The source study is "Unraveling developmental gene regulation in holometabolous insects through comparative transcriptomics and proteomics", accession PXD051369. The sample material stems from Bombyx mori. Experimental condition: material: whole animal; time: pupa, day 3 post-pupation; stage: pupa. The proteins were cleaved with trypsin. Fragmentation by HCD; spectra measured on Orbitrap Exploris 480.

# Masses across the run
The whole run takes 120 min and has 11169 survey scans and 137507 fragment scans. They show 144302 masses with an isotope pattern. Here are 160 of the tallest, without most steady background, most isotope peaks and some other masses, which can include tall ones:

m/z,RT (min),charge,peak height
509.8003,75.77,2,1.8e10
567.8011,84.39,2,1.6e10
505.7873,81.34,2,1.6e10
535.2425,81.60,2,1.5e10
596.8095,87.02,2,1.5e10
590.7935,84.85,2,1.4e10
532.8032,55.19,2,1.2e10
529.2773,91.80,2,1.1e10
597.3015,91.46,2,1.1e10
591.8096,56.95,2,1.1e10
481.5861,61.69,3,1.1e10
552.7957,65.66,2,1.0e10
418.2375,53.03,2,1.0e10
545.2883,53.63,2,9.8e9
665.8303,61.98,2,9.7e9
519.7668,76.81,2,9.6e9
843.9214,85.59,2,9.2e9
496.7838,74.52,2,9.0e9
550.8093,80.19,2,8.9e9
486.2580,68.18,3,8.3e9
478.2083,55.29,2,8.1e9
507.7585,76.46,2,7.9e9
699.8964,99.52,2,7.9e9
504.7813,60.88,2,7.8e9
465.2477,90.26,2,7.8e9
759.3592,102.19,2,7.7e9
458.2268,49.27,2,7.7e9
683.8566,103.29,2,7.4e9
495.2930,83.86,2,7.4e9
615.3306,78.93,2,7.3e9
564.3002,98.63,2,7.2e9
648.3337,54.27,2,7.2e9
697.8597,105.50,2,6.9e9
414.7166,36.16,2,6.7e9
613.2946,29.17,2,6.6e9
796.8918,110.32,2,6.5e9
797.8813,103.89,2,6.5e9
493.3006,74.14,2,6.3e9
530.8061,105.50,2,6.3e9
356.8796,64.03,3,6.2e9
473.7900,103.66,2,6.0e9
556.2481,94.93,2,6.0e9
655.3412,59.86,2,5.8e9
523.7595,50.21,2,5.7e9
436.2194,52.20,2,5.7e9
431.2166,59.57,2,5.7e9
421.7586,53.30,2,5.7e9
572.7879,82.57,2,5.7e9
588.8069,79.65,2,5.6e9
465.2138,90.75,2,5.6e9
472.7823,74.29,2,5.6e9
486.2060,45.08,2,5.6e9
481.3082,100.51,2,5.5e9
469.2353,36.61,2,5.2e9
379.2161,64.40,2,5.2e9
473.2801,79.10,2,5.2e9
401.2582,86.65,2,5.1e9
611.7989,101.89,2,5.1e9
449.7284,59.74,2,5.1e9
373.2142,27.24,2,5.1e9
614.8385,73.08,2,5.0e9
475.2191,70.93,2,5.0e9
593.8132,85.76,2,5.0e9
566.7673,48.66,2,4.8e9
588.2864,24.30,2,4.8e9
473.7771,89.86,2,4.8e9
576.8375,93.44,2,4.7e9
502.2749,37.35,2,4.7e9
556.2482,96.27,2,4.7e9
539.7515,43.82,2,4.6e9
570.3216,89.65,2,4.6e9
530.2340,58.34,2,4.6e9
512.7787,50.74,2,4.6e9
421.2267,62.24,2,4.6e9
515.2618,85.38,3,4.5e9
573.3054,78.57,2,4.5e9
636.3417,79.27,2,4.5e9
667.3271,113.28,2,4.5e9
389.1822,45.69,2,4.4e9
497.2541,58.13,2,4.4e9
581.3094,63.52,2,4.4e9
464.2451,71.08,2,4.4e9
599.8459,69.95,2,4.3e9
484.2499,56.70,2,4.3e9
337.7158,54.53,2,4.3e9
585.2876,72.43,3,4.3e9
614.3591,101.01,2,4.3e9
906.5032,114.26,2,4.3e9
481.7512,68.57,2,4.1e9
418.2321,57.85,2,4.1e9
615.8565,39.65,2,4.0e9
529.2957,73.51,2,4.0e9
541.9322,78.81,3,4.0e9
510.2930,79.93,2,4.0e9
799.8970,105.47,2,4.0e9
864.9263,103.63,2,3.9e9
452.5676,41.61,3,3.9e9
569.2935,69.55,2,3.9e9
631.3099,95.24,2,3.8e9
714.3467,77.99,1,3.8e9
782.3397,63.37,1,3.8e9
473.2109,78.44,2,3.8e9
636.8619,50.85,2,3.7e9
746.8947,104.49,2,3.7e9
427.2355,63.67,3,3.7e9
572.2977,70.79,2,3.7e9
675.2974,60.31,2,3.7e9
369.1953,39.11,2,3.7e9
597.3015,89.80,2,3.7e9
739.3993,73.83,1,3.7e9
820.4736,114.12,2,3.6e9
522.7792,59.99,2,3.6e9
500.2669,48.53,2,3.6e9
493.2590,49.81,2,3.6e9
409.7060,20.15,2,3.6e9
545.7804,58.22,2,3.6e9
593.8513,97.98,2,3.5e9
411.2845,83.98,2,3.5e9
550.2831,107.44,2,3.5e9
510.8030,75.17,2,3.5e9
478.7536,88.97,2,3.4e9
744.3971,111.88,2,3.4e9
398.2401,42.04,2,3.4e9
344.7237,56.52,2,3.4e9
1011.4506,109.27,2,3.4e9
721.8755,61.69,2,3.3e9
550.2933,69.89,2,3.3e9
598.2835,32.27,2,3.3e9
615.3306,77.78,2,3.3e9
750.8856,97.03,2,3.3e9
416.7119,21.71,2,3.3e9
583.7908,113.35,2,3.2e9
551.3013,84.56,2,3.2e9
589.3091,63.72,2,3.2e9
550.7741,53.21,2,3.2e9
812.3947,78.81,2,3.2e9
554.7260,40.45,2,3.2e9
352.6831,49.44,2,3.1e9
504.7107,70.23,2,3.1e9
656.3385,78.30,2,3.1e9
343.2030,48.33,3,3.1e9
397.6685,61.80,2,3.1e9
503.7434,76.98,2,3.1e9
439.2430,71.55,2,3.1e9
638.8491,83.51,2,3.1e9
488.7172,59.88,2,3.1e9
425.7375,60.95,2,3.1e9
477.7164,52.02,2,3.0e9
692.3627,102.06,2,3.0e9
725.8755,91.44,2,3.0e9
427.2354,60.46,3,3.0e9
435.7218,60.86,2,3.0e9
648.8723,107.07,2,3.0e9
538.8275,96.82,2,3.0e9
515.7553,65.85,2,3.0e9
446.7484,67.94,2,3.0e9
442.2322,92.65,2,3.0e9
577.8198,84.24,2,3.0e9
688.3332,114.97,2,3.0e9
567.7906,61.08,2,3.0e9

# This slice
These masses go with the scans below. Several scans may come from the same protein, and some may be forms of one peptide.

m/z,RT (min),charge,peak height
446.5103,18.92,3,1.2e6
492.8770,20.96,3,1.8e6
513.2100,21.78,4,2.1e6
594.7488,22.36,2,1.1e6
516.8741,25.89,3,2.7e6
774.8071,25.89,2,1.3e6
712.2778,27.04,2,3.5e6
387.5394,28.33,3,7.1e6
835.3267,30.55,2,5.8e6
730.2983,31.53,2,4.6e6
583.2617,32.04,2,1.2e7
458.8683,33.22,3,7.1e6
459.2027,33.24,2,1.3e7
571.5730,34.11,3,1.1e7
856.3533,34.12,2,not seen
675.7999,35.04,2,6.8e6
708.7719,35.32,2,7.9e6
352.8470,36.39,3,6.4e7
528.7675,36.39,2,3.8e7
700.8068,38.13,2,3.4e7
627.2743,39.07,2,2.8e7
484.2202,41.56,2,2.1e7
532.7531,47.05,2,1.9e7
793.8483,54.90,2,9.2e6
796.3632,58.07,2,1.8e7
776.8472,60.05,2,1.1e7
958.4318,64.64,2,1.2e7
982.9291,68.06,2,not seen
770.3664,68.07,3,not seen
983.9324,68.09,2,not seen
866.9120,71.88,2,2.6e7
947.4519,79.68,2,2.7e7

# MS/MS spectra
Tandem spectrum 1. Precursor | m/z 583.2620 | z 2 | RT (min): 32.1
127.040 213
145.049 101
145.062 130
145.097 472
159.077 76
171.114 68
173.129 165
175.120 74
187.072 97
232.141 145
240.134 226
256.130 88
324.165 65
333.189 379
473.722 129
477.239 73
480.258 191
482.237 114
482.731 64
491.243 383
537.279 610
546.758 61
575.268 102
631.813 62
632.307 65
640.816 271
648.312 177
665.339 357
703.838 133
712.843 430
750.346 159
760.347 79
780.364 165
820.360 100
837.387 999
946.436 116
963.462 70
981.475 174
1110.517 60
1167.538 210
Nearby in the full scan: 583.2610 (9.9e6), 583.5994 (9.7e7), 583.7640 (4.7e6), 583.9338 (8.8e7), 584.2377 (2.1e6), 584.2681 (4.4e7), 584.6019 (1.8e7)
Candidate sequences: {"SDNVC(cam)LSNEK": "90%"}
Source protein: Dumpy (692894, A0A8R2QU45)
Peak labels: 750.346 -> y6 | 473.722 -> y8-NH3++ | 946.436 -> y8-NH3 | 482.237 -> y8++ | 477.239 -> y4 | 963.462 -> y8

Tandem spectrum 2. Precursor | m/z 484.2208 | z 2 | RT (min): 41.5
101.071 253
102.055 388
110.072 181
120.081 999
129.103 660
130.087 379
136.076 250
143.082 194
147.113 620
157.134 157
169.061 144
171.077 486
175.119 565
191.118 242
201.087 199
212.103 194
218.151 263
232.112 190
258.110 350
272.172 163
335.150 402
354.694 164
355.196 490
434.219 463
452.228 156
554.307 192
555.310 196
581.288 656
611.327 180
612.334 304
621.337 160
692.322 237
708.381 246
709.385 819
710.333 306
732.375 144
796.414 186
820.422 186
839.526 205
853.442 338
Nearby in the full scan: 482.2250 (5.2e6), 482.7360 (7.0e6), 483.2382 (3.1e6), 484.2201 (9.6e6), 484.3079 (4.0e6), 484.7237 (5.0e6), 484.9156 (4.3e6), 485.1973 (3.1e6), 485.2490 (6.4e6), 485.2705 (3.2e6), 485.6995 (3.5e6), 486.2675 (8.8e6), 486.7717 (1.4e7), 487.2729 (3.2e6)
Candidate sequences: {"EGAEFVC(cam)R": "99%"}
Source protein: Dumpy (692894, A0A8R2QU45)
Peak labels: 120.081 -> immonium F | 581.288 -> y4 | 175.119 -> y1 | 434.219 -> y3 | 335.150 -> y2 | 102.055 -> a1 | 258.110 -> b3 | 710.333 -> y5 | 692.322 -> y5-H2O | 169.061 -> b2-H2O

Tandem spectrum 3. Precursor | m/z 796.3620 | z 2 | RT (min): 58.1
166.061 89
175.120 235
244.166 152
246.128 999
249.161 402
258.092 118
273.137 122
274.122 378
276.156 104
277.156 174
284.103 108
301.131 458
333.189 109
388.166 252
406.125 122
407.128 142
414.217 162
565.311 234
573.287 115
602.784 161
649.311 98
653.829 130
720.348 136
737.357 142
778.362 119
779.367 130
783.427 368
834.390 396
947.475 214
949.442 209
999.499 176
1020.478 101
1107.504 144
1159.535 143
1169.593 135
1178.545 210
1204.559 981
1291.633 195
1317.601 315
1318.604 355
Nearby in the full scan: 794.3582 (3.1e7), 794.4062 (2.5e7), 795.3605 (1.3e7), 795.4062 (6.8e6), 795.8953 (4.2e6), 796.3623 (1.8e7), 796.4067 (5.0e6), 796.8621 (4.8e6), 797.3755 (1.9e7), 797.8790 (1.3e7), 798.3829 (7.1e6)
Candidate sequences: {"C(cam)INPC(cam)INAC(cam)GVSAR": "99%"}
Source protein: Dumpy (692894, A0A8R2QU45)
Peak labels: 246.128 -> a2 | 1204.559 -> y11 | 834.390 -> y8 | 274.122 -> b2 | 1318.604 -> y12 | 388.166 -> b3 | 175.120 -> y1 | 947.475 -> y9 | 602.784 -> y11++ | 1107.504 -> y10 | 720.348 -> y7 | 258.092 -> int. PC(cam) | 333.189 -> y3 | 649.311 -> y6

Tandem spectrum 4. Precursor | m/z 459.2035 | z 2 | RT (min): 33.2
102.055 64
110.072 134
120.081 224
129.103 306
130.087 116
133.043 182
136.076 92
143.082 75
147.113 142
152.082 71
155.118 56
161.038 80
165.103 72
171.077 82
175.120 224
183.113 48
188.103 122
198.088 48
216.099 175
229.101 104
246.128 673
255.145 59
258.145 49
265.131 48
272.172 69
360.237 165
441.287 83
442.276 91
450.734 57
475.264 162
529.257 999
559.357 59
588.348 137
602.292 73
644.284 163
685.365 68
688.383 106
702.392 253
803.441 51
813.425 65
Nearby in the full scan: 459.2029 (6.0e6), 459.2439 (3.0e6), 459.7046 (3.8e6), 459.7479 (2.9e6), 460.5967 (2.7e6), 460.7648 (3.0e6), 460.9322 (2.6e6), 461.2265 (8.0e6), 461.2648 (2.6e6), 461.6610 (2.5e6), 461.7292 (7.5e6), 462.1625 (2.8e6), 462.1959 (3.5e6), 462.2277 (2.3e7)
Candidate sequences: {"C(cam)IDPC(cam)PR": "99%"}
Source protein: Dumpy (692894, A0A8R2QU45)
Peak labels: 529.257 -> y4 | 246.128 -> a2 | 175.120 -> y1 | 133.043 -> a1 | 644.284 -> y5 | 272.172 -> y2 | 255.145 -> y2-NH3 | 265.131 -> y4++

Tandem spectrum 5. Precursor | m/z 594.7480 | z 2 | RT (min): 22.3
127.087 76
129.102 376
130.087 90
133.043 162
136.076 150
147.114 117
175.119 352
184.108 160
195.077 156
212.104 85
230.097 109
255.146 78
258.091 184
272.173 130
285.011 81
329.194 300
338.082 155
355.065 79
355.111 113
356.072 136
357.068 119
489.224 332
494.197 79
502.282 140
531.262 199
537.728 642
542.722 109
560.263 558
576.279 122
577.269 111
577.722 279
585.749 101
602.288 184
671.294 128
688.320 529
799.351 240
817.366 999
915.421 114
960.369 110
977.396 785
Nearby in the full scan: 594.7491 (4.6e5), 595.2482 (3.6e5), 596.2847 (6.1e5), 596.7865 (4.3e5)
Candidate sequences: {"NPC(cam)EQAC(cam)GPR": "99%"}
Source protein: Dumpy (692894, A0A8R2QU45)
Peak labels: 817.366 -> y7 | 977.396 -> y8 | 537.728 -> y9++ | 560.263 -> y5 | 688.320 -> y6 | 175.119 -> y1 | 489.224 -> y4 | 329.194 -> y3 | 799.351 -> y7-H2O | 258.091 -> int. PC(cam) | 133.043 -> immonium C(cam) | 184.108 -> a2 | 195.077 -> b2-NH3 | 272.173 -> y2 | 671.294 -> y6-NH3 | 355.111 -> b3-NH3 | 960.369 -> y8-NH3 | 230.097 -> int. PC(cam)-CO | 585.749 -> prec-H2O++ | 212.104 -> b2 | 255.146 -> y2-NH3

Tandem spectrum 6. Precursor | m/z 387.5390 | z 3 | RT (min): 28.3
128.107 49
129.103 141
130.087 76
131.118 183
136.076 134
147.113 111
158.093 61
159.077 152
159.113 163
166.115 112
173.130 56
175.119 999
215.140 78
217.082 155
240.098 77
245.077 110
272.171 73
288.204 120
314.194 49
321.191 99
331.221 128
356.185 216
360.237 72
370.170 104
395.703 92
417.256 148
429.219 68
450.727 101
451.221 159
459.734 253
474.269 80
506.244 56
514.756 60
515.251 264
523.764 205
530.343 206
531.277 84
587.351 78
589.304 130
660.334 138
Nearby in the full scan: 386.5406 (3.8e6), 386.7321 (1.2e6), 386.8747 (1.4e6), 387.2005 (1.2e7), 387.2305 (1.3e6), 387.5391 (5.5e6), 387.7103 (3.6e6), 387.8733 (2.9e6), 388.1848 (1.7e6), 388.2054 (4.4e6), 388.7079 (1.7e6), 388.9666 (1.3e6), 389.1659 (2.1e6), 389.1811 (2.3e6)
Candidate sequences: {"LQQAC(cam)IDRR isolated at M+1": "99%"}
Source protein: Dumpy (692894, A0A8R2QU45)
Peak labels: 175.119 -> y1 | 515.251 -> y8-NH3++ | 459.734 -> y7++ | 523.764 -> y8++ | 451.221 -> y7-NH3++ | 331.221 -> y2 | 166.115 -> y2++ | 450.727 -> y7-H2O++ | 395.703 -> y6++ | 429.219 -> y3-NH3 | 158.093 -> y1-NH3 | 514.756 -> y8-H2O++ | 314.194 -> y2-NH3

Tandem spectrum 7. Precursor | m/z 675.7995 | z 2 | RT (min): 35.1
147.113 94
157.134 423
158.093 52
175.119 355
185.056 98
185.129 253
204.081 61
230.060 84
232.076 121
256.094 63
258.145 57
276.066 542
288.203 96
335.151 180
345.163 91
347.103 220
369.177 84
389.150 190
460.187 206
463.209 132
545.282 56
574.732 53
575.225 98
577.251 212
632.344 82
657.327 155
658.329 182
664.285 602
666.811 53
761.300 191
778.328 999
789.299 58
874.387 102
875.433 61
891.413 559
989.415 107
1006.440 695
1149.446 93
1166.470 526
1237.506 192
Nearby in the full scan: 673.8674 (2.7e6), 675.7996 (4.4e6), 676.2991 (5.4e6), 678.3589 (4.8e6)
Candidate sequences: {"LAC(cam)DLNSNQC(cam)R": "99%"}
Source protein: Dumpy (692894, A0A8R2QU45)
Peak labels: 778.328 -> y6 | 1006.440 -> y8 | 664.285 -> y5 | 891.413 -> y7 | 276.066 -> int. C(cam)D | 1166.470 -> y9 | 157.134 -> a2 | 175.119 -> y1 | 185.129 -> b2 | 347.103 -> int. AC(cam)D | 577.251 -> y4 | 460.187 -> b4 | 1237.506 -> y10 | 761.300 -> y6-NH3 | 389.150 -> int. C(cam)DL | 335.151 -> y2 | 463.209 -> y3 | 232.076 -> int. AC(cam) | 989.415 -> y8-NH3 | 874.387 -> y7-NH3 | 575.225 -> y9-NH3++ | 1149.446 -> y9-NH3 | 345.163 -> b3 | 204.081 -> int. AC(cam)-CO | 574.732 -> y9-H2O++ | 158.093 -> y1-NH3

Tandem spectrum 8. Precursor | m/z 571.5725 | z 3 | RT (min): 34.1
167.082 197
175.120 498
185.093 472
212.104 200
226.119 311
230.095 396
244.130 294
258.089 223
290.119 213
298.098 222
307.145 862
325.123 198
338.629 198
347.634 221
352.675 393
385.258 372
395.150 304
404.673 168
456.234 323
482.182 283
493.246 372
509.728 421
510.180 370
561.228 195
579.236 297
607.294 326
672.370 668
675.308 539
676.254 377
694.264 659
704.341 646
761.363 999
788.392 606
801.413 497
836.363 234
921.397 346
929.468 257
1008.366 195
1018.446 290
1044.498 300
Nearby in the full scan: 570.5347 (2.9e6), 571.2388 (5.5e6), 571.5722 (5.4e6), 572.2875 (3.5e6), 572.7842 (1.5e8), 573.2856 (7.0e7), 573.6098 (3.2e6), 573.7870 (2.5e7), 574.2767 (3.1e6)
Candidate sequences: {"DPC(cam)HPSPC(cam)GPNSVC(cam)K isolated at M+1": "99%"}
Source protein: Dumpy (692894, A0A8R2QU45)
Peak labels: 761.363 -> y7 | 307.145 -> y2 | 694.264 -> b6 | 704.341 -> y6 | 185.093 -> a2 | 509.728 -> y9++ | 352.675 -> y6++ | 676.254 -> b6-H2O | 493.246 -> y4 | 510.180 -> b4 | 921.397 -> y8 | 607.294 -> y5 | 395.150 -> int. PC(cam)H | 579.236 -> int. PC(cam)HPS | 1018.446 -> y9 | 482.182 -> a4 | 298.098 -> int. C(cam)H | 347.634 -> b6++ | 290.119 -> y2-NH3 | 212.104 -> int. PN | 338.629 -> b6-H2O++ | 1008.366 -> b9

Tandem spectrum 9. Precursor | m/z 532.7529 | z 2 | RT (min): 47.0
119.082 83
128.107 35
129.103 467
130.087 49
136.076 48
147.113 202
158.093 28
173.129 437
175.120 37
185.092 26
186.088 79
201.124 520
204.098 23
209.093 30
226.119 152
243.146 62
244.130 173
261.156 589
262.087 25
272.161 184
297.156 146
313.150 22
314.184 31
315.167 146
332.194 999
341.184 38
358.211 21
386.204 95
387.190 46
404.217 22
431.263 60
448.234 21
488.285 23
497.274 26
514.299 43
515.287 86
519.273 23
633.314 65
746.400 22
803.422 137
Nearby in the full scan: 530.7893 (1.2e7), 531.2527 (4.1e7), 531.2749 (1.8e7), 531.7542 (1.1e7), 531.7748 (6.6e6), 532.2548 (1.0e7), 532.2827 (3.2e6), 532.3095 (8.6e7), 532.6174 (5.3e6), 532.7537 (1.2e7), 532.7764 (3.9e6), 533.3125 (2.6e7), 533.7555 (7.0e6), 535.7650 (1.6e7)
Candidate sequences: {"TC(cam)GLNAIC(cam)R": "90%"}
Source protein: Dumpy (692894, A0A8R2QU45)
Peak labels: 803.422 -> y7 | 633.314 -> y5 | 175.120 -> y1 | 158.093 -> y1-NH3 | 262.087 -> b2 | 519.273 -> y4 | 746.400 -> y6 | 448.234 -> y3

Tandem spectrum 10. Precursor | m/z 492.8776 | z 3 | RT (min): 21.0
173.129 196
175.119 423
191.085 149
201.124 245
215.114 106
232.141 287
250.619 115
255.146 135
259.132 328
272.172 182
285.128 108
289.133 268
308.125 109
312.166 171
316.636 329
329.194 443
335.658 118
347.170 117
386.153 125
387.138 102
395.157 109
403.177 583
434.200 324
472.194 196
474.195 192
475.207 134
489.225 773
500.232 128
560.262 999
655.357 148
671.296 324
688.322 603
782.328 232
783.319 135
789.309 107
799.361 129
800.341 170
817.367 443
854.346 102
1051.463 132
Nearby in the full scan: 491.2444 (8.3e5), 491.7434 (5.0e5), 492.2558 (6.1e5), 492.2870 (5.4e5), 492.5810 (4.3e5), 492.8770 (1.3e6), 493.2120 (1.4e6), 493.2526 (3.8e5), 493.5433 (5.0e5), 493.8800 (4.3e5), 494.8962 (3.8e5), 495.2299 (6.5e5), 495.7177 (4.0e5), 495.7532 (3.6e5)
Relative to scan 5, the neutral mass is about 288.13 Da heavier. The peaks in common include that scan's y1, y2, y3, y4, y5, y6 and y7. Moved by the same mass: that scan's b2 to 500.232 (b4 here).
Candidate sequences: {"C(cam)KNPC(cam)EQAC(cam)GPR": "99%"}
Source protein: Dumpy (692894, A0A8R2QU45)
Peak labels: 560.262 -> y5 | 489.225 -> y4 | 688.322 -> y6 | 403.177 -> b3 | 817.367 -> y7 | 329.194 -> y3 | 175.119 -> y1 | 671.296 -> y6-NH3 | 289.133 -> b2 | 472.194 -> y4-NH3 | 272.172 -> y2 | 312.166 -> y3-NH3 | 800.341 -> y7-NH3 | 255.146 -> y2-NH3 | 799.361 -> y7-H2O | 500.232 -> b4 | 386.153 -> b3-NH3 | 250.619 -> b4++ | 395.157 -> b6++ | 789.309 -> b6

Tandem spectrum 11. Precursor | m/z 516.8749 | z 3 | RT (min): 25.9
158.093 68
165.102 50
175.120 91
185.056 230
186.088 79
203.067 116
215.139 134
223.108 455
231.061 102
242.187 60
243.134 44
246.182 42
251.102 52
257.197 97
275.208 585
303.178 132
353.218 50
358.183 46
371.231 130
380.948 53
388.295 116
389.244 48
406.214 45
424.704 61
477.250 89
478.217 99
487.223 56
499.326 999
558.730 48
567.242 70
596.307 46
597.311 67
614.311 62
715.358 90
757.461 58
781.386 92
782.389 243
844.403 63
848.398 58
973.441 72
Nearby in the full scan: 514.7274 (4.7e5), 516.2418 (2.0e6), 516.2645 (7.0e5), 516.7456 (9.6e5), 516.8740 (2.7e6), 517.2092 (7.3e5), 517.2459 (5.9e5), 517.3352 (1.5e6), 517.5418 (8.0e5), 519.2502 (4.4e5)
Candidate sequences: {"DDNAC(cam)EETHAC(cam)VK": "99%"}
Source protein: Dumpy (692894, A0A8R2QU45)
Peak labels: 203.067 -> a2 | 231.061 -> b2 | 478.217 -> y8-H2O++ | 715.358 -> y6 | 477.250 -> y4 | 973.441 -> y8 | 567.242 -> y9++ | 844.403 -> y7 | 614.311 -> y5 | 487.223 -> y8++ | 558.730 -> y9-NH3++ | 358.183 -> y6++ | 406.214 -> y3 | 246.182 -> y2

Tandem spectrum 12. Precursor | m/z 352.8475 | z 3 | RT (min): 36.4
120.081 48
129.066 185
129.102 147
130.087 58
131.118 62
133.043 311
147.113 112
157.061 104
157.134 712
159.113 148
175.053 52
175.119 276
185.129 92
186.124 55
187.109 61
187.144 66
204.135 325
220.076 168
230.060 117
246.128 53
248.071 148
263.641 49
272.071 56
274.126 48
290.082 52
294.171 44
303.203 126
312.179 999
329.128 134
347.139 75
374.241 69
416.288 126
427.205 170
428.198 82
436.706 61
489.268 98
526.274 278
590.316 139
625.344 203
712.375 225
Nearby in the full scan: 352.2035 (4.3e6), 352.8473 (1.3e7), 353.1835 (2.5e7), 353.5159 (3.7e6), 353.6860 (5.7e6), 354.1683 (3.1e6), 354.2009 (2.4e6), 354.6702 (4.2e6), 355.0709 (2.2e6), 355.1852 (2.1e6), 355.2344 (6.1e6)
Candidate sequences: {"ALC(cam)SVVDHR": "99%"}
Source protein: Dumpy (692894, A0A8R2QU45)
Peak labels: 312.179 -> y2 | 157.134 -> a2 | 133.043 -> immonium C(cam) | 526.274 -> y4 | 175.119 -> y1 | 712.375 -> y6 | 625.344 -> y5 | 427.205 -> y3 | 220.076 -> int. C(cam)S-CO | 159.113 -> int. SV-CO | 248.071 -> int. C(cam)S | 329.128 -> int. C(cam)SV-H2O | 230.060 -> int. C(cam)S-H2O | 185.129 -> b2 | 428.198 -> y7-NH3++ | 347.139 -> int. C(cam)SV | 436.706 -> y7++ | 187.109 -> int. SV | 263.641 -> y4++

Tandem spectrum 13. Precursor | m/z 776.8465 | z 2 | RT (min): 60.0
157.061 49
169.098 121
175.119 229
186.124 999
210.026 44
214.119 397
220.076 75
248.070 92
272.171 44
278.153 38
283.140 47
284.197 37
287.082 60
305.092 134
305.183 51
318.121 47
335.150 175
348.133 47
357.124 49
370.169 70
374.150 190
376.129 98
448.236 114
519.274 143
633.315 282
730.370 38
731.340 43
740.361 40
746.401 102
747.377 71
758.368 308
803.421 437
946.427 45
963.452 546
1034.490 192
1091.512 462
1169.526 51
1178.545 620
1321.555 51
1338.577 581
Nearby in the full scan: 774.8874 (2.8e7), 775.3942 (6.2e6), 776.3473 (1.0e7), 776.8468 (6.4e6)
Candidate sequences: {"NVC(cam)SGAC(cam)GLNALC(cam)R isolated at M+1": "99%"}
Source protein: Dumpy (692894, A0A8R2QU45)
Peak labels: 186.124 -> a2 | 1178.545 -> y11 | 1338.577 -> y12 | 963.452 -> y8 | 1091.512 -> y10 | 803.421 -> y7 | 214.119 -> b2 | 633.315 -> y5 | 175.119 -> y1 | 1034.490 -> y9 | 374.150 -> b3 | 335.150 -> y2 | 519.274 -> y4 | 305.092 -> int. C(cam)SG | 448.236 -> y3 | 746.401 -> y6 | 376.129 -> int. C(cam)SGA | 248.070 -> int. C(cam)S | 220.076 -> int. C(cam)S-CO | 287.082 -> int. C(cam)SG-H2O | 1321.555 -> y12-NH3 | 357.124 -> b3-NH3 | 318.121 -> y2-NH3 | 946.427 -> y8-NH3

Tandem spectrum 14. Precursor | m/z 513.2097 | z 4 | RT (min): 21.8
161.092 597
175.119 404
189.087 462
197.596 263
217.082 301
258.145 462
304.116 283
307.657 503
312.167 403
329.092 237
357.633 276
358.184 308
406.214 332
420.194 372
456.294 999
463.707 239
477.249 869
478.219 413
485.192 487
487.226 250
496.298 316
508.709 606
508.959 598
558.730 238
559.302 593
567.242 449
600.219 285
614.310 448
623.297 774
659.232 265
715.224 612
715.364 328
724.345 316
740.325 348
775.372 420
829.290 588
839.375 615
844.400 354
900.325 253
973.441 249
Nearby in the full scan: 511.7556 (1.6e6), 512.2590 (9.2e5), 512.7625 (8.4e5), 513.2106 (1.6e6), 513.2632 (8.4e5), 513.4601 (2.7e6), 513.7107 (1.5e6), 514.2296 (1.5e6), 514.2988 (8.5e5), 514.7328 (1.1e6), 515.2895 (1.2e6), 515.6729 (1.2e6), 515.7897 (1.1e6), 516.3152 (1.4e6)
Against scan 11, this peptide measures about 501.21 Da heavier. Recurring here: that scan's y4, y5, y6, y6++, y7, y8, y8++ and y9++.
Candidate sequences: {"QGC(cam)RDDNAC(cam)EETHAC(cam)VK": "90%"}
Source protein: Dumpy (692894, A0A8R2QU45)
Peak labels: 477.249 -> y4 | 508.709 -> prec-H2O++++ | 508.959 -> prec-NH3++++ | 829.290 -> b7-NH3 | 307.657 -> y5++ | 485.192 -> b4-NH3 | 567.242 -> y9++ | 614.310 -> y5 | 478.219 -> y8-H2O++ | 844.400 -> y7 | 406.214 -> y3 | 715.364 -> y6 | 358.184 -> y6++ | 600.219 -> b5-NH3 | 357.633 -> b6-H2O++ | 659.232 -> b11-H2O++ | 900.325 -> b8-NH3 | 487.226 -> y8++ | 973.441 -> y8 | 558.730 -> y9-NH3++ | 329.092 -> b3-NH3

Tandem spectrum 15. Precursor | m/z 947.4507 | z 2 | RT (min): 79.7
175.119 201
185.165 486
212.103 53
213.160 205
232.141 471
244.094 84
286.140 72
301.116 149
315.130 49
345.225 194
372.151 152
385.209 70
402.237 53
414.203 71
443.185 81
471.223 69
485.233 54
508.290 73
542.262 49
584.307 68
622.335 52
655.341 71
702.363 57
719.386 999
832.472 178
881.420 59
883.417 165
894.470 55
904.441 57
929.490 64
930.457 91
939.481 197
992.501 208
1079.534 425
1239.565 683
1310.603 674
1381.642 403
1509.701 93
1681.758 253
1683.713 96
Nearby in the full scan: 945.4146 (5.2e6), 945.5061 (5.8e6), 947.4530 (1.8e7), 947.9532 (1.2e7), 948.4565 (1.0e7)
Candidate sequences: {"VIGDQAAC(cam)SC(cam)LPNYIGR": "99%"}
Source protein: Dumpy (692894, A0A8R2QU45)
Peak labels: 719.386 -> y6 | 1239.565 -> y10 | 1310.603 -> y11 | 185.165 -> a2 | 232.141 -> y2 | 1079.534 -> y9 | 1381.642 -> y12 | 1681.758 -> y15 | 992.501 -> y8 | 213.160 -> b2 | 175.119 -> y1 | 345.225 -> y3 | 832.472 -> y7 | 372.151 -> int. GDQA | 301.116 -> int. GDQ | 1509.701 -> y13 | 244.094 -> int. DQ | 508.290 -> y4 | 286.140 -> int. IGD | 414.203 -> int. IGDQ | 655.341 -> b7 | 385.209 -> b4 | 584.307 -> b6 | 702.363 -> y6-NH3 | 212.103 -> int. PN | 622.335 -> y5 | 315.130 -> int. DQA

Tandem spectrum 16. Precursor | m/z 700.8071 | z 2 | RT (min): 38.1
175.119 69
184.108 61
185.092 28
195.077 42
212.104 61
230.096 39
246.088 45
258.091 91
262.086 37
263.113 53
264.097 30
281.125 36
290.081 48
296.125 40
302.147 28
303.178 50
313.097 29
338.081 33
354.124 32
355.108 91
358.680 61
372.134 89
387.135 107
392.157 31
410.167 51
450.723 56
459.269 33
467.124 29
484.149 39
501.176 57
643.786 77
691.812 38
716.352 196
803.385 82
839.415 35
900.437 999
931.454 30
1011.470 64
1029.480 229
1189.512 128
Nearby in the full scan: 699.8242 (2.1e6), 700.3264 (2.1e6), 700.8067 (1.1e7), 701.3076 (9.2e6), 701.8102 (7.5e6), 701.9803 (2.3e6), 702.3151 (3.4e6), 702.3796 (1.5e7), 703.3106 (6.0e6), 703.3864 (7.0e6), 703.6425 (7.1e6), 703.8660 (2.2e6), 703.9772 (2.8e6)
Candidate sequences: {"NPC(cam)EPSPC(cam)GVGAR": "99%"}
Source protein: Dumpy (692894, A0A8R2QU45)
Peak labels: 900.437 -> y9 | 1029.480 -> y10 | 716.352 -> y7 | 1189.512 -> y11 | 387.135 -> int. PC(cam)E | 355.108 -> b3-NH3 | 258.091 -> int. PC(cam) | 372.134 -> b3 | 803.385 -> y8 | 643.786 -> y12++ | 175.119 -> y1 | 1011.470 -> y10-H2O | 184.108 -> a2 | 358.680 -> y7++ | 212.104 -> b2 | 501.176 -> b4 | 450.723 -> y9++ | 303.178 -> y3 | 290.081 -> int. C(cam)E | 195.077 -> b2-NH3 | 230.096 -> int. PC(cam)-CO | 484.149 -> b4-NH3 | 262.086 -> int. C(cam)E-CO | 459.269 -> y5 | 354.124 -> b3-H2O | 185.092 -> int. PS

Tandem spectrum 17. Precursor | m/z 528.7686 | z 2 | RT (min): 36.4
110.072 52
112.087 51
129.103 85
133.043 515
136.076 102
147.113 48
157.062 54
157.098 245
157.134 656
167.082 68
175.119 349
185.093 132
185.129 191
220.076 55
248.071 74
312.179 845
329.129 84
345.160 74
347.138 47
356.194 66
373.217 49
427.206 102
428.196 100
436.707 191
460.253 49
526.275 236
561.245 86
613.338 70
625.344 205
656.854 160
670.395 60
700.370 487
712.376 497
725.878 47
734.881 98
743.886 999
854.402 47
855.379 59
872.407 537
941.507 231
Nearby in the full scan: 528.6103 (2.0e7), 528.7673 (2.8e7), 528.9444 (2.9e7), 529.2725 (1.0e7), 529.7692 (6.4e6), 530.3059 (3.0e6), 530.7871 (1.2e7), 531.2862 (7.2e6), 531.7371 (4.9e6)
The same neutral mass as scan 12, at another charge and at about the same time. Recurring here: that scan's b2, y1, y2, y3, y4, y5, y6 and y7++.
Candidate sequences: {"ALC(cam)SVVDHR": "99%"}
Source protein: Dumpy (692894, A0A8R2QU45)
Peak labels: 312.179 -> y2 | 157.134 -> a2 | 872.407 -> y7 | 133.043 -> immonium C(cam) | 712.376 -> y6 | 175.119 -> y1 | 526.275 -> y4 | 625.344 -> y5 | 185.129 -> b2 | 436.707 -> y7++ | 427.206 -> y3 | 428.196 -> y7-NH3++ | 329.129 -> int. C(cam)SV-H2O | 248.071 -> int. C(cam)S | 345.160 -> b3 | 855.379 -> y7-NH3 | 220.076 -> int. C(cam)S-CO | 110.072 -> immonium H | 112.087 -> immonium R-NH3 | 854.402 -> y7-H2O | 347.138 -> int. C(cam)SV

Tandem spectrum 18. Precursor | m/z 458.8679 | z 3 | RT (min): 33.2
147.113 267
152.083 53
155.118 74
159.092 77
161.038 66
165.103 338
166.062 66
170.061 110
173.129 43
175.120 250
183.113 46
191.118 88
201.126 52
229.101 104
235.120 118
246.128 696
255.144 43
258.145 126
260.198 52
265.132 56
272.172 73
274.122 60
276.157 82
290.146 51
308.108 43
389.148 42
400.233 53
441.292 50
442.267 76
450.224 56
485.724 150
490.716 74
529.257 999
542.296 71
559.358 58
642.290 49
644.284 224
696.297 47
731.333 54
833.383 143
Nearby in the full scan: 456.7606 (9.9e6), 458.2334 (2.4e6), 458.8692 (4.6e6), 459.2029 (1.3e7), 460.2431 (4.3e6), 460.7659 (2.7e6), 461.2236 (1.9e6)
Candidate sequences: {"FC(cam)PHGFTHDEK": "99%"}
Source protein: Dumpy (692894, A0A8R2QU45)
Peak labels: 147.113 -> y1 | 485.724 -> y8++ | 833.383 -> y7 | 258.145 -> y2-H2O | 276.157 -> y2 | 308.108 -> b2

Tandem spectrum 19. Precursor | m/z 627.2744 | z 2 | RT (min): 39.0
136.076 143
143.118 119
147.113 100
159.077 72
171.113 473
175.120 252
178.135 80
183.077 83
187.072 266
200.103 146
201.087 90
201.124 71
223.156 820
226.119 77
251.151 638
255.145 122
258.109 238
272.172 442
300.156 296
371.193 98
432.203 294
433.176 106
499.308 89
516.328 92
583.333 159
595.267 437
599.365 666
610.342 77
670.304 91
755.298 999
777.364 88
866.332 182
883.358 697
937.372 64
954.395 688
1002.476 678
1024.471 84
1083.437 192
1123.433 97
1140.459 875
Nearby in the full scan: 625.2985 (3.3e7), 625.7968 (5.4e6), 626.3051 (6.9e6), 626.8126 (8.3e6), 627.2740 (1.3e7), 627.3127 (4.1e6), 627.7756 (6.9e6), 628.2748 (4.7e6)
Candidate sequences: {"IGEAQC(cam)YC(cam)PR": "99%"}
Source protein: Dumpy (692894, A0A8R2QU45)
Peak labels: 755.298 -> y5 | 1140.459 -> y9 | 883.358 -> y6 | 954.395 -> y7 | 171.113 -> b2 | 272.172 -> y2 | 595.267 -> y4 | 300.156 -> b3 | 432.203 -> y3 | 187.072 -> int. GE | 175.120 -> y1 | 258.109 -> int. GEA | 1083.437 -> y8 | 866.332 -> y6-NH3 | 200.103 -> int. AQ | 136.076 -> immonium Y | 255.145 -> y2-NH3 | 143.118 -> a2 | 371.193 -> b4 | 1123.433 -> y9-NH3 | 201.087 -> int. EA | 183.077 -> int. EA-H2O | 159.077 -> int. GE-CO | 937.372 -> y7-NH3

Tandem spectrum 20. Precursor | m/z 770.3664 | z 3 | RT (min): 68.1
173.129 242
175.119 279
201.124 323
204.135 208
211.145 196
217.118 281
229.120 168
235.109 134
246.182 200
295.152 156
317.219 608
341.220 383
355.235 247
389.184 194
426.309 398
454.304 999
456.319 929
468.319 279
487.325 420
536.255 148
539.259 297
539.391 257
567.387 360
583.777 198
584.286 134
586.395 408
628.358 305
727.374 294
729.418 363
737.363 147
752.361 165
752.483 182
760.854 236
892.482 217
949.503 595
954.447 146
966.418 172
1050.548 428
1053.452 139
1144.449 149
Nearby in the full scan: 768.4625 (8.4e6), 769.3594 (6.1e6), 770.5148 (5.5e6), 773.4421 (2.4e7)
Candidate sequences: {"TVNHSPTC(cam)SC(cam)LTGYTGDPLVK isolated at M+2": "99%"}
Source protein: Dumpy (692894, A0A8R2QU45)
Peak labels: 456.319 -> y4 | 949.503 -> y9 | 1050.548 -> y10 | 729.418 -> y7 | 201.124 -> b2 | 539.259 -> b5 | 173.129 -> a2 | 892.482 -> y8 | 246.182 -> y2 | 966.418 -> b9-H2O | 1144.449 -> b10 | 737.363 -> b7

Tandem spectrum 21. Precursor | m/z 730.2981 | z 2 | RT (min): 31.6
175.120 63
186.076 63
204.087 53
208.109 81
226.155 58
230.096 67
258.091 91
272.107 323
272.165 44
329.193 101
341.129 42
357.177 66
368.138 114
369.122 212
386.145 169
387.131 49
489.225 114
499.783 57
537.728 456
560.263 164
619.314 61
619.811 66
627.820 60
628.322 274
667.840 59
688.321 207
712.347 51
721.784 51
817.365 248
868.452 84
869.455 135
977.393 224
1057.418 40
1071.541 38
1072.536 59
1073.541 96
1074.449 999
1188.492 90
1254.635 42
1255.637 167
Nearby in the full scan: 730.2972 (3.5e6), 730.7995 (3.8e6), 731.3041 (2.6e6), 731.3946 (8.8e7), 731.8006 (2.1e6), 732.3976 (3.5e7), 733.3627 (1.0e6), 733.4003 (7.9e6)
Relative to scan 10, the neutral mass is about 17.03 Da lighter. The peaks in common include that scan's y1, y3, y4, y5, y6 and y7. Shifted by that mass: that scan's b2 to 272.107.
Candidate sequences: {"C(pyrocam)KNPC(cam)EQAC(cam)GPR": "75%"}
Source protein: Dumpy (692894, A0A8R2QU45), if the peptide is right
Peak labels: 1074.449 -> y9 | 537.728 -> y9++ | 272.107 -> b2 | 817.365 -> y7 | 977.393 -> y8 | 369.122 -> b3-NH3 | 688.321 -> y6 | 560.263 -> y5 | 489.225 -> y4 | 368.138 -> b3-H2O | 329.193 -> y3 | 258.091 -> int. PC(cam) | 1188.492 -> y10 | 230.096 -> int. PC(cam)-CO | 175.120 -> y1 | 721.784 -> prec-NH3++ | 1057.418 -> y9-NH3

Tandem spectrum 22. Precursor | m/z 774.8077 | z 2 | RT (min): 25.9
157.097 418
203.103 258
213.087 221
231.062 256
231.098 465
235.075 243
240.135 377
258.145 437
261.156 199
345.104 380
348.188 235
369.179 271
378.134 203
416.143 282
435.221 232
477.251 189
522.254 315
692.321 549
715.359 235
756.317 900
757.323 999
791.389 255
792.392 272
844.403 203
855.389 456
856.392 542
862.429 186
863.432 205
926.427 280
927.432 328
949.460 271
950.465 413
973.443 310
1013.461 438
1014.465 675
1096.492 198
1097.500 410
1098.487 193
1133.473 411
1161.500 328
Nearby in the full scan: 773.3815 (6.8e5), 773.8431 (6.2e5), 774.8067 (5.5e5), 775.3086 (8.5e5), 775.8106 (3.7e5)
Same neutral mass as scan 11, at another charge and at about the same time. Recurring here: that scan's b2, y4, y6, y7 and y8.
Candidate sequences: {"DDNAC(cam)EETHAC(cam)VK": "99%"}
Source protein: Dumpy (692894, A0A8R2QU45)
Peak labels: 1133.473 -> y9 | 345.104 -> b3 | 973.443 -> y8 | 416.143 -> b4 | 231.062 -> b2 | 715.359 -> y6 | 844.403 -> y7 | 477.251 -> y4

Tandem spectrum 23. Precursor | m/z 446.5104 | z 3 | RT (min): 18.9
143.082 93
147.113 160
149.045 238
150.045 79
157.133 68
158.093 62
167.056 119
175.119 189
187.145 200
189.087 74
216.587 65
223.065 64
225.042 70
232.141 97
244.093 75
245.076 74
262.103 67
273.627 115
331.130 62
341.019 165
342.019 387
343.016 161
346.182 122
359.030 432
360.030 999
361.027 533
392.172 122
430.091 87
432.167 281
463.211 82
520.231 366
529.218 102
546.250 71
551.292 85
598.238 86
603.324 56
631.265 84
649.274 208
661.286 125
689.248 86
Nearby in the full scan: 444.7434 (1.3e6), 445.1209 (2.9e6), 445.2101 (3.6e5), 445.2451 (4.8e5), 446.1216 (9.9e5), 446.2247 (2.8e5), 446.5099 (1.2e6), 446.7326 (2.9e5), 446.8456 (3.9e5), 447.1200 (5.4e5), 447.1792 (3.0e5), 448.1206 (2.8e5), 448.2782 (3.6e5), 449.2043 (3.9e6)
Candidate sequences: {"C(cam)RDPC(cam)EGAC(cam)GR": "99%"}
Source protein: Dumpy (692894, A0A8R2QU45)
Peak labels: 520.231 -> y5 | 432.167 -> b3 | 649.274 -> y6 | 175.119 -> y1 | 392.172 -> y3 | 529.218 -> b4 | 232.141 -> y2 | 689.248 -> b5 | 631.265 -> y6-H2O | 463.211 -> y4 | 216.587 -> b3++ | 158.093 -> y1-NH3

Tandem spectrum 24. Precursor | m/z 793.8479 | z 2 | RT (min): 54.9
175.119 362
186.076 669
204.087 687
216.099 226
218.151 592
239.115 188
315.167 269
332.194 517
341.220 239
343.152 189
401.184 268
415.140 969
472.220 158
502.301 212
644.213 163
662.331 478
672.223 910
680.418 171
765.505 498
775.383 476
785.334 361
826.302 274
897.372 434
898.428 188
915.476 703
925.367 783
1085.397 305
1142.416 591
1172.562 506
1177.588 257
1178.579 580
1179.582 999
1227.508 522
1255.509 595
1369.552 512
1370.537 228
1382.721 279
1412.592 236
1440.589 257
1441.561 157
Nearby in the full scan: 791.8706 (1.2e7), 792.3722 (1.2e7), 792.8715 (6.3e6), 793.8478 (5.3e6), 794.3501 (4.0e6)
Candidate sequences: {"C(pyrocam)RDPC(cam)PGVC(cam)GLNAK": "70%"}
Source protein: Dumpy (692894, A0A8R2QU45), if the peptide is right
Peak labels: 415.140 -> b3 | 672.223 -> b5 | 925.367 -> b8 | 915.476 -> y9 | 1255.509 -> b11 | 218.151 -> y2 | 1142.416 -> b10 | 1227.508 -> a11 | 332.194 -> y3 | 1369.552 -> b12 | 1172.562 -> y11 | 662.331 -> y6 | 897.372 -> a8 | 785.334 -> prec-NH3++ | 1085.397 -> b9 | 826.302 -> b7 | 315.167 -> y3-NH3 | 1440.589 -> b13 | 1412.592 -> a13 | 502.301 -> y5

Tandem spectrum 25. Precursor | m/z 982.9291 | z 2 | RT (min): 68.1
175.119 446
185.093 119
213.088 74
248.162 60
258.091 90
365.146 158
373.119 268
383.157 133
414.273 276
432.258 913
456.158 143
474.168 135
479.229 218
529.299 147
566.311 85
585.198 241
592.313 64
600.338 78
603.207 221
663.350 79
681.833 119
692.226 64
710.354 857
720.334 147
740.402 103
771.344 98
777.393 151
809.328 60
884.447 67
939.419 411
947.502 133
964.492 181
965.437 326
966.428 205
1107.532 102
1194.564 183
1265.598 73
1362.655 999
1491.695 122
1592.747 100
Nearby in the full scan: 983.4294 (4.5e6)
Candidate sequences: {"DPC(cam)TEPASC(cam)GINAIC(cam)ATK": "99%"}
Source protein: Dumpy (692894, A0A8R2QU45)
Peak labels: 1362.655 -> y13 | 373.119 -> b3 | 585.198 -> b5-H2O | 603.207 -> b5 | 479.229 -> y4 | 1194.564 -> y11 | 777.393 -> y7 | 456.158 -> b4-H2O | 474.168 -> b4 | 947.502 -> y9 | 1491.695 -> y14 | 681.833 -> y13++ | 185.093 -> a2 | 1107.532 -> y10 | 1592.747 -> y15 | 258.091 -> int. PC(cam) | 663.350 -> y6 | 213.088 -> b2 | 1265.598 -> y12 | 592.313 -> y5 | 248.162 -> y2

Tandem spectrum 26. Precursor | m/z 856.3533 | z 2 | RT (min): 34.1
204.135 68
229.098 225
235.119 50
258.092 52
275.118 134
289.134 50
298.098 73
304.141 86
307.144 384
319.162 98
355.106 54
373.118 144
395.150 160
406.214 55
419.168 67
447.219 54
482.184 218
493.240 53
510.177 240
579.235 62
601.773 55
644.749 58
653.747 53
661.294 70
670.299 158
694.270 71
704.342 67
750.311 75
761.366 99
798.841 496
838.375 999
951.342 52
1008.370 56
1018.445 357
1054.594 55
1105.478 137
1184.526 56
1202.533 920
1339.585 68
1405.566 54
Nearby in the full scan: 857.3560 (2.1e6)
Candidate sequences: {"DPC(cam)HPSPC(cam)GPNSVC(cam)K": "99%"}
Source protein: Dumpy (692894, A0A8R2QU45)
Peak labels: 1202.533 -> y11 | 798.841 -> y14++ | 307.144 -> y2 | 1018.445 -> y9 | 510.177 -> b4 | 482.184 -> a4 | 395.150 -> int. PC(cam)H | 670.299 -> y12++ | 373.118 -> b3 | 1105.478 -> y10 | 761.366 -> y7 | 750.311 -> y13++ | 298.098 -> int. C(cam)H | 694.270 -> b6 | 661.294 -> y12-H2O++ | 1339.585 -> y12 | 704.342 -> y6 | 579.235 -> int. PC(cam)HPS | 644.749 -> b12-H2O++ | 1008.370 -> b9 | 1184.526 -> y11-H2O | 601.773 -> y11++ | 406.214 -> y3 | 1405.566 -> b13 | 355.106 -> b3-H2O | 653.747 -> b12++ | 493.240 -> y4 | 258.092 -> int. PC(cam) | 951.342 -> b8 | 235.119 -> int. HP | 289.134 -> y2-H2O

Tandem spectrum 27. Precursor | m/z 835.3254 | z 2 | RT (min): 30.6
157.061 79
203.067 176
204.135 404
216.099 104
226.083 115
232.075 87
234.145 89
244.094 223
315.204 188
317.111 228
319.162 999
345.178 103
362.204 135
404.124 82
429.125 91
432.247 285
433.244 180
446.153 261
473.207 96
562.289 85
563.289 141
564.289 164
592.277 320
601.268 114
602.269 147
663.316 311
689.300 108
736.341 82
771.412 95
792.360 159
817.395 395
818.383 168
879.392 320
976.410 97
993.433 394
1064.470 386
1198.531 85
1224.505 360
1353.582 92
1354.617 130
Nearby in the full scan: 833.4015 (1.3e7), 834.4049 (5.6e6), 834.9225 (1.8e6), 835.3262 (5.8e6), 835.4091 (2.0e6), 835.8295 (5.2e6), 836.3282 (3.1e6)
Candidate sequences: {"SDNEC(cam)ANSEAC(cam)IN(deam)GK": "99%"}
Source protein: Dumpy (692894, A0A8R2QU45)
Peak labels: 319.162 -> y3 | 204.135 -> y2 | 993.433 -> y9 | 1064.470 -> y10 | 1224.505 -> y11 | 592.277 -> y5 | 879.392 -> y8 | 663.316 -> y6 | 432.247 -> y4 | 446.153 -> b4 | 317.111 -> b3 | 244.094 -> int. NE | 203.067 -> b2 | 792.360 -> y7 | 226.083 -> int. NE-H2O | 216.099 -> int. NE-CO | 976.410 -> y9-NH3 | 429.125 -> b4-NH3 | 232.075 -> int. C(cam)A | 404.124 -> int. NEC(cam)

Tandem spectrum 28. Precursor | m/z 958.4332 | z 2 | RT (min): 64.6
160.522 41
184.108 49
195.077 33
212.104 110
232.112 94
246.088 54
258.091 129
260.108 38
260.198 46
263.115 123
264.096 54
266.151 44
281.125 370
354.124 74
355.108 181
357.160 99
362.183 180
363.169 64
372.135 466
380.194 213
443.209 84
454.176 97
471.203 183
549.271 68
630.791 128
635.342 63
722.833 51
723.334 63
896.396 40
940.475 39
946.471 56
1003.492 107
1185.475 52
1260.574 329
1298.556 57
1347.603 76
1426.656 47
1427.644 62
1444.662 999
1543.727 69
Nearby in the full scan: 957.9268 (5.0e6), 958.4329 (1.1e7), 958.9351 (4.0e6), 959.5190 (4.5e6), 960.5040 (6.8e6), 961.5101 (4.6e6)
Candidate sequences: {"NPC(cam)VPSPC(cam)GPNSVC(cam)EIK isolated at M+1": "99%"}
Source protein: Dumpy (692894, A0A8R2QU45)
Peak labels: 1444.662 -> y13 | 372.135 -> b3 | 1260.574 -> y11 | 471.203 -> b4 | 355.108 -> b3-NH3 | 258.091 -> int. PC(cam) | 630.791 -> y11++ | 212.104 -> b2 | 1003.492 -> y9 | 357.160 -> int. PC(cam)V | 454.176 -> b4-NH3 | 232.112 -> int. C(cam)V-CO | 443.209 -> a4 | 1347.603 -> y12 | 354.124 -> b3-H2O | 1543.727 -> y14 | 549.271 -> y4 | 723.334 -> y13++ isotope | 1427.644 -> y13-NH3 | 946.471 -> y8 | 722.833 -> y13++ | 184.108 -> a2 | 1426.656 -> y13-H2O | 260.198 -> y2 | 260.108 -> int. C(cam)V | 195.077 -> b2-NH3

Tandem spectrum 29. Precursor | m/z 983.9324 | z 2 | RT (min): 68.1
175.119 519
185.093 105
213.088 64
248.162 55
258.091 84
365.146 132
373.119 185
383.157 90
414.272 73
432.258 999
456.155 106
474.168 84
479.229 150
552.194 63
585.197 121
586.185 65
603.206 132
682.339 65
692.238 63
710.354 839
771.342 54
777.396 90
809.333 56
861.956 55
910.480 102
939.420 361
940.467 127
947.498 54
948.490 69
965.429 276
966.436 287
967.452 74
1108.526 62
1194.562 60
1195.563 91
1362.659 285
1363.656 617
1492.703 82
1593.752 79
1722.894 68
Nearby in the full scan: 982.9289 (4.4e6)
Candidate sequences: {"DPC(cam)TEPASC(cam)GINAIC(cam)ATK isolated at M+2": "95%"}
Source protein: Dumpy (692894, A0A8R2QU45)
Peak labels: 1363.656 -> y13 isotope | 1362.659 -> y13 | 373.119 -> b3 | 479.229 -> y4 | 603.206 -> b5 | 585.197 -> b5-H2O | 456.155 -> b4-H2O | 185.093 -> a2 | 1195.563 -> y11 isotope | 777.396 -> y7 | 474.168 -> b4 | 213.088 -> b2 | 1194.562 -> y11 | 248.162 -> y2 | 947.498 -> y9

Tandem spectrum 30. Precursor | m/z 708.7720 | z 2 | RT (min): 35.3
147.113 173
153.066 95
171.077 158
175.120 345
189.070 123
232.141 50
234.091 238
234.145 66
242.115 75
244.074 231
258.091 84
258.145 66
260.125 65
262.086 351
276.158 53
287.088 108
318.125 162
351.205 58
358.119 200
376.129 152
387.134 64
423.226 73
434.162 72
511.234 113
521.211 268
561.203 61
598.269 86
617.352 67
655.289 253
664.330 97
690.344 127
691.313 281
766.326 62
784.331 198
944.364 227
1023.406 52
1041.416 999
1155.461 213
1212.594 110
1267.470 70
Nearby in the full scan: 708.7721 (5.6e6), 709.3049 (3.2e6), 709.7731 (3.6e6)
Candidate sequences: {"C(cam)TNPC(cam)EGSC(cam)GFK": "99%"}
Source protein: Dumpy (692894, A0A8R2QU45)
Peak labels: 1041.416 -> y9 | 262.086 -> b2 | 521.211 -> y9++ | 655.289 -> y6 | 234.091 -> a2 | 244.074 -> b2-H2O | 944.364 -> y8 | 1155.461 -> y10 | 358.119 -> b3-H2O | 784.331 -> y7 | 147.113 -> y1 | 376.129 -> b3 | 511.234 -> y4 | 598.269 -> y5 | 258.091 -> int. PC(cam) | 387.134 -> int. PC(cam)E | 766.326 -> y7-H2O | 351.205 -> y3 | 1023.406 -> y9-H2O

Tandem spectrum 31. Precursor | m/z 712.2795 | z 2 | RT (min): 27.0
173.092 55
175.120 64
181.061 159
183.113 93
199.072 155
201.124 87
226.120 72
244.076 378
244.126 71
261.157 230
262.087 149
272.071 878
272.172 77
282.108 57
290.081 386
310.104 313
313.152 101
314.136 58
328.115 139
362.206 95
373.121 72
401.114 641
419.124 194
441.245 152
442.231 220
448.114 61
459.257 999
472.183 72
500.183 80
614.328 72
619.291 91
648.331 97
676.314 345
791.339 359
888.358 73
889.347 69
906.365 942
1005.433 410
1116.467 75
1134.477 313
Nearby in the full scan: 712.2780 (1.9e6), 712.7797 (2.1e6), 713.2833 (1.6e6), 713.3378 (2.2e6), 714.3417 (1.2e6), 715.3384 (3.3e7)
Candidate sequences: {"EC(cam)EVDDGC(cam)PTNK": "99%"}
Source protein: Dumpy (692894, A0A8R2QU45)
Peak labels: 459.257 -> y4 | 906.365 -> y8 | 272.071 -> b2-H2O | 401.114 -> b3-H2O | 1005.433 -> y9 | 290.081 -> b2 | 791.339 -> y7 | 676.314 -> y6 | 1134.477 -> y10 | 261.157 -> y2 | 442.231 -> y4-NH3 | 419.124 -> b3 | 441.245 -> y4-H2O | 262.087 -> a2 | 313.152 -> int. PTN | 362.206 -> y3 | 619.291 -> y5 | 500.183 -> b4-H2O | 1116.467 -> y10-H2O | 888.358 -> y8-H2O | 889.347 -> y8-NH3 | 448.114 -> int. DDGC(cam)

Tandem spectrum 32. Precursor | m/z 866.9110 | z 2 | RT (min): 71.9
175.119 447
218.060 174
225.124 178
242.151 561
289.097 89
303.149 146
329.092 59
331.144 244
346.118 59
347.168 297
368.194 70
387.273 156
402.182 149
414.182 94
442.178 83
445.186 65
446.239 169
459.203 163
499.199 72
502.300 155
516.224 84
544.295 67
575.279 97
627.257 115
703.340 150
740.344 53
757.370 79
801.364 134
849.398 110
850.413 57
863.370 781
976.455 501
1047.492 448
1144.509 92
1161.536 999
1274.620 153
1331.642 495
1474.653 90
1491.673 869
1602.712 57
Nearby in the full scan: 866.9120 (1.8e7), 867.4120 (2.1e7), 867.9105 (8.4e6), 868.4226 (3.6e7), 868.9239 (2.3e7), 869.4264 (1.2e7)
Candidate sequences: {"IQC(cam)GINAIC(cam)QEVGDR": "99%"}
Source protein: Dumpy (692894, A0A8R2QU45)
Peak labels: 1161.536 -> y10 | 1491.673 -> y13 | 863.370 -> y7 | 242.151 -> b2 | 976.455 -> y8 | 1331.642 -> y12 | 1047.492 -> y9 | 175.119 -> y1 | 347.168 -> y3 | 331.144 -> int. C(cam)GI | 225.124 -> b2-NH3 | 218.060 -> int. C(cam)G | 446.239 -> y4 | 459.203 -> b4 | 1274.620 -> y11 | 703.340 -> y6 | 402.182 -> b3 | 801.364 -> y14-H2O++ | 575.279 -> y5 | 1144.509 -> y10-NH3 | 1474.653 -> y13-NH3 | 289.097 -> int. QC(cam) | 442.178 -> b4-NH3 | 757.370 -> b7 | 445.186 -> int. C(cam)GIN | 346.118 -> int. QC(cam)G | 1602.712 -> y14-NH3 | 740.344 -> b7-NH3

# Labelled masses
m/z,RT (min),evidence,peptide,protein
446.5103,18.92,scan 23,C(cam)RDPC(cam)EGAC(cam)GR,Dumpy (A0A8R2QU45)
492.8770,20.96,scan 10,C(cam)KNPC(cam)EQAC(cam)GPR,Dumpy (A0A8R2QU45)
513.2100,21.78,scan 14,QGC(cam)RDDNAC(cam)EETHAC(cam)VK,Dumpy (A0A8R2QU45)
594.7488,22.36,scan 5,NPC(cam)EQAC(cam)GPR,Dumpy (A0A8R2QU45)
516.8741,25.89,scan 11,DDNAC(cam)EETHAC(cam)VK,Dumpy (A0A8R2QU45)
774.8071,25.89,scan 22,DDNAC(cam)EETHAC(cam)VK,Dumpy (A0A8R2QU45)
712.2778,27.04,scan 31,EC(cam)EVDDGC(cam)PTNK,Dumpy (A0A8R2QU45)
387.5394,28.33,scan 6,LQQAC(cam)IDRR isolated at M+1,Dumpy (A0A8R2QU45)
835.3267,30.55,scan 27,SDNEC(cam)ANSEAC(cam)IN(deam)GK,Dumpy (A0A8R2QU45)
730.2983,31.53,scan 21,C(pyrocam)KNPC(cam)EQAC(cam)GPR (uncertain),"Dumpy (A0A8R2QU45), if the peptide is right"
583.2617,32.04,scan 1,SDNVC(cam)LSNEK,Dumpy (A0A8R2QU45)
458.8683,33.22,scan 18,FC(cam)PHGFTHDEK,Dumpy (A0A8R2QU45)
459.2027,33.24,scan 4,C(cam)IDPC(cam)PR,Dumpy (A0A8R2QU45)
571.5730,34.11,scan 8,DPC(cam)HPSPC(cam)GPNSVC(cam)K isolated at M+1,Dumpy (A0A8R2QU45)
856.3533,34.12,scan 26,DPC(cam)HPSPC(cam)GPNSVC(cam)K,Dumpy (A0A8R2QU45)
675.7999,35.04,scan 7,LAC(cam)DLNSNQC(cam)R,Dumpy (A0A8R2QU45)
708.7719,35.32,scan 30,C(cam)TNPC(cam)EGSC(cam)GFK,Dumpy (A0A8R2QU45)
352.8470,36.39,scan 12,ALC(cam)SVVDHR,Dumpy (A0A8R2QU45)
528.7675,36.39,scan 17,ALC(cam)SVVDHR,Dumpy (A0A8R2QU45)
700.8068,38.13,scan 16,NPC(cam)EPSPC(cam)GVGAR,Dumpy (A0A8R2QU45)
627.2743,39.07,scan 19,IGEAQC(cam)YC(cam)PR,Dumpy (A0A8R2QU45)
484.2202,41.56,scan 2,EGAEFVC(cam)R,Dumpy (A0A8R2QU45)
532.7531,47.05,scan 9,TC(cam)GLNAIC(cam)R,Dumpy (A0A8R2QU45)
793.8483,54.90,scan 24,C(pyrocam)RDPC(cam)PGVC(cam)GLNAK (uncertain),"Dumpy (A0A8R2QU45), if the peptide is right"
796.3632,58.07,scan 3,C(cam)INPC(cam)INAC(cam)GVSAR,Dumpy (A0A8R2QU45)
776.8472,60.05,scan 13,NVC(cam)SGAC(cam)GLNALC(cam)R isolated at M+1,Dumpy (A0A8R2QU45)
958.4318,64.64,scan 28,NPC(cam)VPSPC(cam)GPNSVC(cam)EIK isolated at M+1,Dumpy (A0A8R2QU45)
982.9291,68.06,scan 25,DPC(cam)TEPASC(cam)GINAIC(cam)ATK,Dumpy (A0A8R2QU45)
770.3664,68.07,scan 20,TVNHSPTC(cam)SC(cam)LTGYTGDPLVK isolated at M+2,Dumpy (A0A8R2QU45)
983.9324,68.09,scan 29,DPC(cam)TEPASC(cam)GINAIC(cam)ATK isolated at M+2,Dumpy (A0A8R2QU45)
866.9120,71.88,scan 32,IQC(cam)GINAIC(cam)QEVGDR,Dumpy (A0A8R2QU45)
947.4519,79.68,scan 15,VIGDQAAC(cam)SC(cam)LPNYIGR,Dumpy (A0A8R2QU45)

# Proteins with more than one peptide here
- Scans 1, 2, 3, 4, 5, 6, 7, 8, 9, 10, 11, 12, 13, 14, 15, 16, 17, 18, 19, 20, 22, 23, 25, 26, 27, 28, 29, 30, 31 and 32: 26 peptides of Dumpy (692894, A0A8R2QU45). These scans cover residues 2768-2776, 3018-3035, 3085-3094, 3123-3139, 3325-3338, 3427-3436, 3470-3477, 3580-3590, 3735-3745, 6554-6568, 6736-6748, 6868-6879, 6938-6952, 7360-7376, 8801-8821, 8954-8970, 9106-9112, 9469-9483, 9525-9538, 9942-9953, 10140-10159 and 10254-10274 of its 20696 residues. Scans 21 and 24 may belong here too.